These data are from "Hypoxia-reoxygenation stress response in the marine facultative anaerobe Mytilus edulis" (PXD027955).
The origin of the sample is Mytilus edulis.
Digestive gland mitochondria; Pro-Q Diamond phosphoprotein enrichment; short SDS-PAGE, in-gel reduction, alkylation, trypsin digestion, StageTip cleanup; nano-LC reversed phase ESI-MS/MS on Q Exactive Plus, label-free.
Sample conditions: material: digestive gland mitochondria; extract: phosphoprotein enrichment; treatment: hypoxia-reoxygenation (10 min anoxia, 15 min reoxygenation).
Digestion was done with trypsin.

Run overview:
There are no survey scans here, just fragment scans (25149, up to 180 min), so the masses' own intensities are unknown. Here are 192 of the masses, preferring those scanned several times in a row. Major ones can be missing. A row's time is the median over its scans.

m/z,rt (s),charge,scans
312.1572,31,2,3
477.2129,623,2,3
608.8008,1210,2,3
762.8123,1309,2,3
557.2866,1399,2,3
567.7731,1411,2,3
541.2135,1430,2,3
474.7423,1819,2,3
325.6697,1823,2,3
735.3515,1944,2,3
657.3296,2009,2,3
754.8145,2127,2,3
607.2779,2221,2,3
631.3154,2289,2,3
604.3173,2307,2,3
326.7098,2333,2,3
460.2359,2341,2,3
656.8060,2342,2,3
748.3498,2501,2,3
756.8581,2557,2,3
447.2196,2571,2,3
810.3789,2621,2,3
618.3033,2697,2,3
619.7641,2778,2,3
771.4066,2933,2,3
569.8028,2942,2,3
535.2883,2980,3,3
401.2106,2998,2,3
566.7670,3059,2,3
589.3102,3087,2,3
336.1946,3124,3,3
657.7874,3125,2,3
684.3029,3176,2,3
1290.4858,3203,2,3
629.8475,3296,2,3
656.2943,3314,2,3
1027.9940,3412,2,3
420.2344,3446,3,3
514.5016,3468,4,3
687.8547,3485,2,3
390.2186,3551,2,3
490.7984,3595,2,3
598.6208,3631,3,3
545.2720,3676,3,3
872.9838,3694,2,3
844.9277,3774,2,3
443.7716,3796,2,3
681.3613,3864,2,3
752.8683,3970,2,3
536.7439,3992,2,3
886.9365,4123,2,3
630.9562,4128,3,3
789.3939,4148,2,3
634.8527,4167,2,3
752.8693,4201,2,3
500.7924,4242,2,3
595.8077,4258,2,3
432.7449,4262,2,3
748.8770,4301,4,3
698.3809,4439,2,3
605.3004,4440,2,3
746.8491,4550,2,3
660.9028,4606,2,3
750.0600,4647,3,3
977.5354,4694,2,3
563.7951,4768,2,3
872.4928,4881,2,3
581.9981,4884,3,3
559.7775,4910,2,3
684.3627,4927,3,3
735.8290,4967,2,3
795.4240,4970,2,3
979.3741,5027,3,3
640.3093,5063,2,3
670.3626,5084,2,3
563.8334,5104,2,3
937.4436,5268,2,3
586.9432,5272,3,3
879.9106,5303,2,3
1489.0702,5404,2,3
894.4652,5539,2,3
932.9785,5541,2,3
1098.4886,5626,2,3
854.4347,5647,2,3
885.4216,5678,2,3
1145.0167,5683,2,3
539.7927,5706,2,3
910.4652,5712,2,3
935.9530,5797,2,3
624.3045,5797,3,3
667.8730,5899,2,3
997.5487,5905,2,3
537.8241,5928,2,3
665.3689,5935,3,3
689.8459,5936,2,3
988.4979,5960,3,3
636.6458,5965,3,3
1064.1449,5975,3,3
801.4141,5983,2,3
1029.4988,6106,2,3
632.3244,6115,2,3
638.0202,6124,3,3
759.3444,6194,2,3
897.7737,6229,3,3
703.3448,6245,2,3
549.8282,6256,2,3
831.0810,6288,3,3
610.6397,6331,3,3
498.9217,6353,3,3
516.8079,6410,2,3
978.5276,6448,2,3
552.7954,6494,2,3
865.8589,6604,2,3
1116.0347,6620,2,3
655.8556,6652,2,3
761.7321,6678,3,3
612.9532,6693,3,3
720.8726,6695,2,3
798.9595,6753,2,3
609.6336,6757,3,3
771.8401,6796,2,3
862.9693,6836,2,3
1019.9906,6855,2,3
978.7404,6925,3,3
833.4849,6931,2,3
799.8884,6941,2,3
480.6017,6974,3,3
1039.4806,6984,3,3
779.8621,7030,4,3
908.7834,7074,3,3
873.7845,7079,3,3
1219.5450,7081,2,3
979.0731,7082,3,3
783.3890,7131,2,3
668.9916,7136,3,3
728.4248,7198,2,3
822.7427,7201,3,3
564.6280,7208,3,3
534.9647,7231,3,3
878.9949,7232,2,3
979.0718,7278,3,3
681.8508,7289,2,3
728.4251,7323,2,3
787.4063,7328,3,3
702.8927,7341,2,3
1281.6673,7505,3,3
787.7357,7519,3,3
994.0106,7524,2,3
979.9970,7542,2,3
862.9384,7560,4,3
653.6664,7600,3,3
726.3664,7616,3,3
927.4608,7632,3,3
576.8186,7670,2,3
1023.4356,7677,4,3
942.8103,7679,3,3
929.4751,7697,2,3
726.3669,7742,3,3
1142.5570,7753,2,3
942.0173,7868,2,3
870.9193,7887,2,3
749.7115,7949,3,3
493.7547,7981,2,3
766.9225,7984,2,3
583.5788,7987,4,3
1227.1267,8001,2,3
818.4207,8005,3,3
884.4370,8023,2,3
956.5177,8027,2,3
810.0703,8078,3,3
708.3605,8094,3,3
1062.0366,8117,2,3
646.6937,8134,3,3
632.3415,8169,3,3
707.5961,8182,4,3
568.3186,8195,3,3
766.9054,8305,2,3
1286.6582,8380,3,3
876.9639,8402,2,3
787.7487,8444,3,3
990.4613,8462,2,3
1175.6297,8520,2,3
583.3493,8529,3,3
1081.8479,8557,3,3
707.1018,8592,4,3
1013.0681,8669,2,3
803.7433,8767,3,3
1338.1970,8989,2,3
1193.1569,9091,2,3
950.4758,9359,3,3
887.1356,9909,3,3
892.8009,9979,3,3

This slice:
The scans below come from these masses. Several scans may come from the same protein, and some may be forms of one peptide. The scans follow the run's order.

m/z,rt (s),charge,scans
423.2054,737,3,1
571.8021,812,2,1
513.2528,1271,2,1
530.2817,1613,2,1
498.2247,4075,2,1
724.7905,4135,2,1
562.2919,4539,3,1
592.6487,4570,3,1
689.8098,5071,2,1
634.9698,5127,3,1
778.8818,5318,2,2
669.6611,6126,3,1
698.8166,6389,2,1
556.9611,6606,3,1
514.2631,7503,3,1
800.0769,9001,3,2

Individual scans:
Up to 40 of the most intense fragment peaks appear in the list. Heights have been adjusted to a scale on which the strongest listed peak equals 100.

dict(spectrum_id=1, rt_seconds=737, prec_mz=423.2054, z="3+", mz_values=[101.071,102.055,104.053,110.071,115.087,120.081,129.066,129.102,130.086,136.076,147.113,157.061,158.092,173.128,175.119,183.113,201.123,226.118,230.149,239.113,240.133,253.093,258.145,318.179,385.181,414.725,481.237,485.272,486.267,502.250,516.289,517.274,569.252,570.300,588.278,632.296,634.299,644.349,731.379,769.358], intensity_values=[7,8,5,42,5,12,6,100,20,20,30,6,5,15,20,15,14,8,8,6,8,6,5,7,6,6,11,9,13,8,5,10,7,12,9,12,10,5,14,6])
Suggested sequence: LQEQHDAEAAR - 90%
From: SELS (MEDL_34676, A0A8S3SWY0)
Annotated peaks:
175.119  y1 +R
517.274  y5
632.296  y6 +D
769.358  y7 +H
385.181  y7(2+)
158.092  y1-NH3
569.252  y10-NH3(2+)
481.237  b4-H2O
101.071  immonium Q
102.055  immonium E
110.071  immonium H

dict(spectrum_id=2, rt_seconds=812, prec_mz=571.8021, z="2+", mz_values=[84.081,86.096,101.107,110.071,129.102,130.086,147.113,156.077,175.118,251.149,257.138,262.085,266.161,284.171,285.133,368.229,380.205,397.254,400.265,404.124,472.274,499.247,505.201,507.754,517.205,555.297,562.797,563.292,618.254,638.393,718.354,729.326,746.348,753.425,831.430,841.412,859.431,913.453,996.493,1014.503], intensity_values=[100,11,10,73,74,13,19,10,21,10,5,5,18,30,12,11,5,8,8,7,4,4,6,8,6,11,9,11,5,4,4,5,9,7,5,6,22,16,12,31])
Suggested sequence: KTC(cam)DQLLHK - 99%
From: proton-translocating NAD(P)(+) transhydrogenase (MEDL_67650, A0A8S3VGK0)
Annotated peaks:
147.113  y1 +K
284.171  y2 +H
397.254  y3 +L
638.393  y5 +QL
753.425  y6 +D
913.453  y7 +C(cam)
1014.503  y8 +T
507.754  y8(2+)
505.201  b4
746.348  b6 +QL
859.431  b7 +L
996.493  b8 +H
129.102  y1-H2O
130.086  y1-NH3
266.161  y2-H2O
729.326  b6-NH3
841.412  b7-H2O
101.107  a1
718.354  a6
562.797  precursor-H2O(2+)
563.292  precursor-NH3(2+)
251.149  int(LH)
262.085  int(TC(cam))
404.124  int(C(cam)DQ)
517.205  int(C(cam)DQL)
84.081  immonium K-NH3
86.096  immonium L/I
110.071  immonium H

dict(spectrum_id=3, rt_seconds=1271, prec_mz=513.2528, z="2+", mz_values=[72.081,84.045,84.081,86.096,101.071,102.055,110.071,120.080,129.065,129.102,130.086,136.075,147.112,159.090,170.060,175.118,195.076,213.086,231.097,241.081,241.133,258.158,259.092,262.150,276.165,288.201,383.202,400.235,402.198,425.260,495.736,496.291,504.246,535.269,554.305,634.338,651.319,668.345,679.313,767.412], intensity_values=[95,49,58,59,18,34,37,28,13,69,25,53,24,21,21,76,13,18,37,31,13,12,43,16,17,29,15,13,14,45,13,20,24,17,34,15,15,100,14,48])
Suggested sequence: EEVNEHLR - 99%
From: PIK3R1_2_3 (MEDL_24458, A0A8S3S046)
Annotated peaks:
175.118  y1 +R
288.201  y2 +L
425.260  y3 +H
554.305  y4 +E
668.345  y5 +N
767.412  y6 +V
259.092  b2 +EE
651.319  y5-NH3
241.081  b2-H2O
102.055  a1
231.097  a2
504.246  precursor-H2O(2+)
72.081  immonium V
84.045  immonium E-H2O
86.096  immonium L/I
110.071  immonium H

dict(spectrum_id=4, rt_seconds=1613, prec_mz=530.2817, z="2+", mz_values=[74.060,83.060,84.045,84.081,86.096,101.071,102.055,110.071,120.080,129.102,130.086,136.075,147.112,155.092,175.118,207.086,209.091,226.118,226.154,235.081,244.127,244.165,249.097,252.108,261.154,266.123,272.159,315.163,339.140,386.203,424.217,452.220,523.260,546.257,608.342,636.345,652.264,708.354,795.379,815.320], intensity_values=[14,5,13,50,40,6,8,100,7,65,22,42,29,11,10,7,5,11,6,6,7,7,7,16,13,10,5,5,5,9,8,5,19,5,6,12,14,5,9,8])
Suggested sequence: HNSLAIYNK - 99%
From: PIK3R1_2_3 (MEDL_24458, A0A8S3S046)
Annotated peaks:
147.112  y1 +K
261.154  y2 +N
424.217  y3 +Y
608.342  y5 +AI
252.108  b2 +HN
339.140  b3 +S
452.220  b4 +L
523.260  b5 +A
636.345  b6 +I
129.102  y1-H2O
130.086  y1-NH3
244.127  y2-NH3
235.081  b2-NH3
272.159  int(SLA)
315.163  int(NSL)
386.203  int(NSLA)
84.081  immonium K-NH3
86.096  immonium L/I
110.071  immonium H
136.075  immonium Y

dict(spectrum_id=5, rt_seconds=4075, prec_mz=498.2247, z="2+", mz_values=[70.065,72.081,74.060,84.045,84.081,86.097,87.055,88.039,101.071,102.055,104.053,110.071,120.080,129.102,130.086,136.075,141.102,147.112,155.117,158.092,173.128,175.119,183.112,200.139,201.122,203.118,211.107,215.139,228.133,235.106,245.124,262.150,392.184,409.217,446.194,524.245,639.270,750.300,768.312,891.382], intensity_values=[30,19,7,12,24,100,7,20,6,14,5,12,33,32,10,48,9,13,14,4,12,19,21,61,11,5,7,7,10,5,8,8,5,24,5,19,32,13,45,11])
Suggested sequence: NLEDDFSR - 99%
From: Amino acid transporter (MEDL_65549, A0A8S3VBB4)
Annotated peaks:
175.119  y1 +R
262.150  y2 +S
409.217  y3 +F
524.245  y4 +D
639.270  y5 +D
768.312  y6 +E
228.133  b2 +NL
158.092  y1-NH3
245.124  y2-NH3
750.300  y6-H2O
211.107  b2-NH3
87.055  a1
200.139  a2
235.106  int(FS)
84.045  immonium E-H2O
86.097  immonium L/I
88.039  immonium D
102.055  immonium E
120.080  immonium F

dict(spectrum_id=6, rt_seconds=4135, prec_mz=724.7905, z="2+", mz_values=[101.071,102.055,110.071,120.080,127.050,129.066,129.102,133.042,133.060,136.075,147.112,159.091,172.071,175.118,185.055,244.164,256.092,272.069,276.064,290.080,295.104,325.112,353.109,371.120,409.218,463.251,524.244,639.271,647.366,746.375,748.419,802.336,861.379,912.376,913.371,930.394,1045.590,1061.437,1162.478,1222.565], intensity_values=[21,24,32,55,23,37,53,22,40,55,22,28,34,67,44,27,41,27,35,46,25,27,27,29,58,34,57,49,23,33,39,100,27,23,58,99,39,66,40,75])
Suggested sequence: GNDTMQYDDFSR - 99%
From: Calcium uptake protein 3, mitochondrial (MEDL_36488, A0A8S3SX08)
Annotated peaks:
175.118  y1 +R
409.218  y3 +FS
524.244  y4 +D
639.271  y5 +D
802.336  y6 +Y
930.394  y7 +Q
1061.437  y8 +M
1162.478  y9 +T
172.071  b2 +GN
912.376  y7-H2O
913.371  y7-NH3
371.120  b4-NH3
101.071  immonium Q
120.080  immonium F
136.075  immonium Y
Likely interfering peptide: EC(cam)NPSLTAITGGTK (2+, m/z 724.86): y1 147.112, b2 290.080, y5 463.251, y7 647.366, y8 748.419, y11 1045.590

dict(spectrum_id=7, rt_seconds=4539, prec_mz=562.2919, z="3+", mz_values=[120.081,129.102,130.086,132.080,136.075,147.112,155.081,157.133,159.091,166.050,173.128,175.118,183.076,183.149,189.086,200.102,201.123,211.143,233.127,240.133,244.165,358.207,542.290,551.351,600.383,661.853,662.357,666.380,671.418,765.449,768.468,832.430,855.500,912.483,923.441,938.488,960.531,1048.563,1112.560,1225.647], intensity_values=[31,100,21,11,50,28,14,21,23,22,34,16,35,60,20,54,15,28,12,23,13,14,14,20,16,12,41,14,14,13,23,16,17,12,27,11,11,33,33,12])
Suggested sequence: AQYPIAEM(ox)VDYLKK - 99%
From: proton-translocating NAD(P)(+) transhydrogenase (MEDL_67650, A0A8S3VGK0)
Annotated peaks:
147.112  y1 +K
551.351  y4 +YLK
666.380  y5 +D
765.449  y6 +V
912.483  y7 +M(ox)
1112.560  y9 +AE
1225.647  y10 +I
661.853  y11(2+) +P
200.102  b2 +AQ
129.102  y1-H2O
130.086  y1-NH3
1048.563  y9-CH4SO
183.076  b2-NH3
136.075  immonium Y

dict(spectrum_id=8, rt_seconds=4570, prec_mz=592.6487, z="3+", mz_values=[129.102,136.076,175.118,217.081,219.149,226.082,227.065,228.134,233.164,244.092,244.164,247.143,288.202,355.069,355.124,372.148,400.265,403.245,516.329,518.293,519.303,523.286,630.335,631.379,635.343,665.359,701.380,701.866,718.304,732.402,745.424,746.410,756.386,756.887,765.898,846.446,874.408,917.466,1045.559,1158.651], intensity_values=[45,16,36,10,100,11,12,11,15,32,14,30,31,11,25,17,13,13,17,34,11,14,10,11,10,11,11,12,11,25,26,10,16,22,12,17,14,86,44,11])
Suggested sequence: FVQDQLKGDNITELR - 99%
From: Trafficking protein particle complex subunit (MEDL_59169, A0A8S3V102)
Annotated peaks:
175.118  y1 +R
288.202  y2 +L
518.293  y4 +TE
631.379  y5 +I
745.424  y6 +N
917.466  y8 +GD
1045.559  y9 +K
523.286  y9(2+)
1158.651  y10 +L
701.380  y12(2+) +DQ
247.143  b2 +FV
635.343  y11-NH3(2+)
756.386  y13-H2O(2+)
756.887  y13-NH3(2+)
219.149  a2
228.134  int(VQ)
244.092  int(QD)
372.148  int(QDQ)

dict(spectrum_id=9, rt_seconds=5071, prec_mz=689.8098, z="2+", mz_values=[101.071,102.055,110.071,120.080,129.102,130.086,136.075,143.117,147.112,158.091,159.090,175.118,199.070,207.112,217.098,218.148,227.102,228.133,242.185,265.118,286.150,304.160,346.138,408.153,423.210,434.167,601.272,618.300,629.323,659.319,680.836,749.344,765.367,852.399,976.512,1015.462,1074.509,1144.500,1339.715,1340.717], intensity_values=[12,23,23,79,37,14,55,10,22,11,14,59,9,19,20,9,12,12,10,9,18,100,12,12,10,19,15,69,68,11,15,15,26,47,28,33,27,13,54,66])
Suggested sequence: FSEYSFPSMQR - 99%
From: PIK3R1_2_3 (MEDL_24458, A0A8S3S046)
Annotated peaks:
175.118  y1 +R
618.300  y5
765.367  y6 +F
852.399  y7 +S
1015.462  y8 +Y
1144.500  y9 +E
158.091  y1-NH3
286.150  y2-NH3
601.272  y5-NH3
217.098  b2-H2O
346.138  b3-H2O
207.112  a2
101.071  immonium Q
102.055  immonium E
120.080  immonium F
136.075  immonium Y

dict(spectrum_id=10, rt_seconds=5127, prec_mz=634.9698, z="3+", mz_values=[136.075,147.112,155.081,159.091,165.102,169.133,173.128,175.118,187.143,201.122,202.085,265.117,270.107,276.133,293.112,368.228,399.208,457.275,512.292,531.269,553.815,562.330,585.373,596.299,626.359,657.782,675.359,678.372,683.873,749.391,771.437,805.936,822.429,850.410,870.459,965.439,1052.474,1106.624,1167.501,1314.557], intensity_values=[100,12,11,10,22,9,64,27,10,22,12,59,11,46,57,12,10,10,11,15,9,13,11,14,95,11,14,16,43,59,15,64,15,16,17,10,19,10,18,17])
Suggested sequence: TVFQIFDSDGDGHLSHK - 99%
From: Calcium uptake protein 3, mitochondrial (MEDL_36488, A0A8S3SX08)
Annotated peaks:
147.112  y1 +K
678.372  y6
850.410  y8 +GD
965.439  y9 +D
1052.474  y10 +S
1167.501  y11 +D
1314.557  y12 +F
657.782  y12(2+)
201.122  b2 +TV
173.128  a2

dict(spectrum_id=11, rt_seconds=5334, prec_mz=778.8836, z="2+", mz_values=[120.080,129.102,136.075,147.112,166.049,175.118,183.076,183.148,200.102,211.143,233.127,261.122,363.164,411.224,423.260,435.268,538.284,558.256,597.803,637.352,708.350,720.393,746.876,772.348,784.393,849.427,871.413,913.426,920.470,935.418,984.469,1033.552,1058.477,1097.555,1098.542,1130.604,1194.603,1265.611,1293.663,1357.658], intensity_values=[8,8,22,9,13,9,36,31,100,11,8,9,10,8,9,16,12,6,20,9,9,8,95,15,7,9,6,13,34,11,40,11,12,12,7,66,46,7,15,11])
Compared with scan 7, the neutral mass is about 128.10 Da lighter. Shared peaks include scan 7's b2 and y1. Shifted by that mass: that scan's y4 to 423.260 (y3 here), y5 to 538.284 (y4 here), y6 to 637.352 (y5 here), y7 to 784.393 (y6 here), y9 to 984.469 (y8 here).
Suggested sequence: AQYPIAEM(ox)VDYLK - 99%
From: proton-translocating NAD(P)(+) transhydrogenase (MEDL_67650, A0A8S3VGK0)
Annotated peaks:
147.112  y1 +K
423.260  y3 +YL
538.284  y4 +D
637.352  y5 +V
784.393  y6 +M(ox)
913.426  y7 +E
984.469  y8 +A
1097.555  y9 +I
1194.603  y10 +P
597.803  y10(2+)
1357.658  y11 +Y
200.102  b2 +AQ
363.164  b3 +Y
129.102  y1-H2O
720.393  y6-CH4SO
849.427  y7-CH4SO
920.470  y8-CH4SO
1033.552  y9-CH4SO
1130.604  y10-CH4SO
1293.663  y11-CH4SO
183.076  b2-NH3
183.148  int(PI-CO)
211.143  int(PI)
233.127  int(YP-CO)
261.122  int(YP)
411.224  int(PIAE)
558.256  int(PIAEM(ox))
136.075  immonium Y

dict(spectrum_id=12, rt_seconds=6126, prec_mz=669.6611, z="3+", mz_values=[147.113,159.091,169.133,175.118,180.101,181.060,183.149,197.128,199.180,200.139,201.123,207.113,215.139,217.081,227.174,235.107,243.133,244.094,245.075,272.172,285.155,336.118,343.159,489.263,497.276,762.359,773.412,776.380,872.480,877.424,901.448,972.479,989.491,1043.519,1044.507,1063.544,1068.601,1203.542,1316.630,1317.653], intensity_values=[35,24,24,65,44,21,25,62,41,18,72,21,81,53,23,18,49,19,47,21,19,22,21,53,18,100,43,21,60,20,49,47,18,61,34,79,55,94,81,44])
Suggested sequence: none found

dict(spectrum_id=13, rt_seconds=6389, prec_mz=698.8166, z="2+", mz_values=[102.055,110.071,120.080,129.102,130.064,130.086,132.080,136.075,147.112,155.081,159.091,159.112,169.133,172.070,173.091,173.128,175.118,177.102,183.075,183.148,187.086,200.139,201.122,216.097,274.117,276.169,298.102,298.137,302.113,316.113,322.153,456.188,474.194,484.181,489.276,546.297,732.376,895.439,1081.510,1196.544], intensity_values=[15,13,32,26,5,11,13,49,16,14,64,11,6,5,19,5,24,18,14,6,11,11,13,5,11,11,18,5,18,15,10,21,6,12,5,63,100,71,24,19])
Suggested sequence: EADWYWGNISR - 99%
From: PIK3R1_2_3 (MEDL_24458, A0A8S3S046)
Annotated peaks:
175.118  y1 +R
489.276  y4 +NIS
546.297  y5 +G
732.376  y6 +W
895.439  y7 +Y
1081.510  y8 +W
1196.544  y9 +D
316.113  b3 +EAD
183.075  b2-H2O
298.102  b3-H2O
484.181  b4-H2O
102.055  a1
173.091  a2
172.070  int(GN)
173.128  int(IS-CO)
201.122  int(IS)
274.117  int(DW-CO)
302.113  int(DW)
136.075  immonium Y
159.091  immonium W

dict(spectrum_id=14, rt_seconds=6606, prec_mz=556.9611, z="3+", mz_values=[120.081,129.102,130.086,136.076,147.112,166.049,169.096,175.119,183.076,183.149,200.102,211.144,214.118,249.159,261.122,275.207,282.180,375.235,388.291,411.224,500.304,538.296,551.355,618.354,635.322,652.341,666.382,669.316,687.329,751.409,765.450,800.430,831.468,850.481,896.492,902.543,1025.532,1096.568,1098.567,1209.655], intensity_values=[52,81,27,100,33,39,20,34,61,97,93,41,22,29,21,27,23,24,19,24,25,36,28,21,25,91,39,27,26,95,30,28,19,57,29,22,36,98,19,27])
Against scan 7, the neutral mass is about 15.99 Da lighter. Recurring here: that scan's b2, y1, y4, y5 and y6. Shifted by that mass: scan 7's y7 to 896.492, y9 to 1096.568, y10 to 1209.655.
Suggested sequence: AQYPIAEMVDYLKK - 99%
From: proton-translocating NAD(P)(+) transhydrogenase (MEDL_67650, A0A8S3VGK0)
Annotated peaks:
147.112  y1 +K
275.207  y2 +K
388.291  y3 +L
551.355  y4 +Y
666.382  y5 +D
765.450  y6 +V
896.492  y7 +M
1025.532  y8 +E
1096.568  y9 +A
1209.655  y10 +I
200.102  b2 +AQ
129.102  y1-H2O
130.086  y1-NH3
183.076  b2-NH3
282.180  int(PIA)
411.224  int(PIAE)
136.076  immonium Y

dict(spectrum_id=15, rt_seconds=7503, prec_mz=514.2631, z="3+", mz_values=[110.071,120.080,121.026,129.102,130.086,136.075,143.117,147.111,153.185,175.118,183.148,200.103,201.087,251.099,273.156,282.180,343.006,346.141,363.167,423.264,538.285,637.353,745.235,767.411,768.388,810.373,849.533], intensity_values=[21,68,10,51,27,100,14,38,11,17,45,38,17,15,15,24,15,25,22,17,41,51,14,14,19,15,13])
Relative to scan 11, this peptide measures about 15.99 Da lighter. Shared peaks include scan 11's b2, b3, y1, y3, y4 and y5.
Suggested sequence: AQYPIAEMVDYLK - 99%
From: proton-translocating NAD(P)(+) transhydrogenase (MEDL_67650, A0A8S3VGK0)
Annotated peaks:
147.111  y1 +K
423.264  y3 +YL
538.285  y4 +D
637.353  y5 +V
768.388  y6 +M
200.103  b2 +AQ
363.167  b3 +Y
129.102  y1-H2O
130.086  y1-NH3
346.141  b3-NH3
201.087  int(AE)
282.180  int(PIA)
136.075  immonium Y

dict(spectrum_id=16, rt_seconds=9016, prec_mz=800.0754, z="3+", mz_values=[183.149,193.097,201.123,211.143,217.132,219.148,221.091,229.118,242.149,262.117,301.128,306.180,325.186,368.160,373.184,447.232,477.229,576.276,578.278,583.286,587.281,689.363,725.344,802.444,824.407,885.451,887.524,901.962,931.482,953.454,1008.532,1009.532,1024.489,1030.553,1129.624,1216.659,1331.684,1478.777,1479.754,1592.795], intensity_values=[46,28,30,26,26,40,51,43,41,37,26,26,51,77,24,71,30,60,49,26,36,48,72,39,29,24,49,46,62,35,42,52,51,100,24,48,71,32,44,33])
Suggested sequence: YGFVEPLNFDSVVELIEHYK - 90%
From: PIK3R1_2_3 (MEDL_24458, A0A8S3S046)
Annotated peaks:
447.232  y3 +HYK
576.276  y4 +E
689.363  y5 +I
802.444  y6 +L
931.482  y7 +E
1030.553  y8 +V
1129.624  y9 +V
1216.659  y10 +S
1331.684  y11 +D
1592.795  y13 +NF
901.962  y15(2+) +PL
221.091  b2 +YG
368.160  b3 +F
193.097  a2
183.149  int(PL-CO)
201.123  int(VE-CO)
211.143  int(PL)
229.118  int(VE)
262.117  int(NF)
301.128  int(HY)
325.186  int(PLN)
587.281  int(PLNFD)
Likely interfering peptide: IQWFLSQPFQVAEVFTGSEGK (3+, m/z 800.08): b2 242.149, y5 477.229, y6 578.278, y7 725.344, y8 824.407, y9 953.454, y10 1024.489

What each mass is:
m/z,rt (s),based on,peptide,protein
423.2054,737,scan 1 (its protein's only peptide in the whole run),LQEQHDAEAAR,SELS (A0A8S3SWY0) (rests on one peptide)
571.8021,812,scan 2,KTC(cam)DQLLHK,proton-translocating NAD(P)(+) transhydrogenase (A0A8S3VGK0)
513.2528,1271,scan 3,EEVNEHLR,PIK3R1_2_3 (A0A8S3S046)
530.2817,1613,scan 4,HNSLAIYNK,PIK3R1_2_3 (A0A8S3S046)
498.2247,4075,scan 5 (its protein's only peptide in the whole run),NLEDDFSR,Amino acid transporter (A0A8S3VBB4) (rests on one peptide)
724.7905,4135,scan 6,GNDTMQYDDFSR,"Calcium uptake protein 3, mitochondrial (A0A8S3SX08)"
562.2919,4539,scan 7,AQYPIAEM(ox)VDYLKK,proton-translocating NAD(P)(+) transhydrogenase (A0A8S3VGK0)
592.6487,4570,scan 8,FVQDQLKGDNITELR,Trafficking protein particle complex subunit (A0A8S3V102)
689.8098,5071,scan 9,FSEYSFPSMQR,PIK3R1_2_3 (A0A8S3S046)
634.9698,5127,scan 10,TVFQIFDSDGDGHLSHK,"Calcium uptake protein 3, mitochondrial (A0A8S3SX08)"
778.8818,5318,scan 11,AQYPIAEM(ox)VDYLK,proton-translocating NAD(P)(+) transhydrogenase (A0A8S3VGK0)
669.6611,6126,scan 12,unknown,-
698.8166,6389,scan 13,EADWYWGNISR,PIK3R1_2_3 (A0A8S3S046)
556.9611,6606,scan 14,AQYPIAEMVDYLKK,proton-translocating NAD(P)(+) transhydrogenase (A0A8S3VGK0)
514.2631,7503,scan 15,AQYPIAEMVDYLK,proton-translocating NAD(P)(+) transhydrogenase (A0A8S3VGK0)
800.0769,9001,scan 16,YGFVEPLNFDSVVELIEHYK,PIK3R1_2_3 (A0A8S3S046)

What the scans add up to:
- Scans 2, 7, 11, 14 and 15: 3 peptides of proton-translocating NAD(P)(+) transhydrogenase (MEDL_67650, A0A8S3VGK0). These scans cover residues 239-252 and 335-343 of its 351 residues.
- Scans 3, 4, 9, 13 and 16: 5 peptides of PIK3R1_2_3 (MEDL_24458, A0A8S3S046). These scans cover residues 1990-2000, 2286-2304 and 2344-2372 of its 2672 residues.
- Scans 6 and 10: 2 peptides of Calcium uptake protein 3, mitochondrial (MEDL_36488, A0A8S3SX08). These scans cover residues 294-305 and 1070-1086 of its 1125 residues.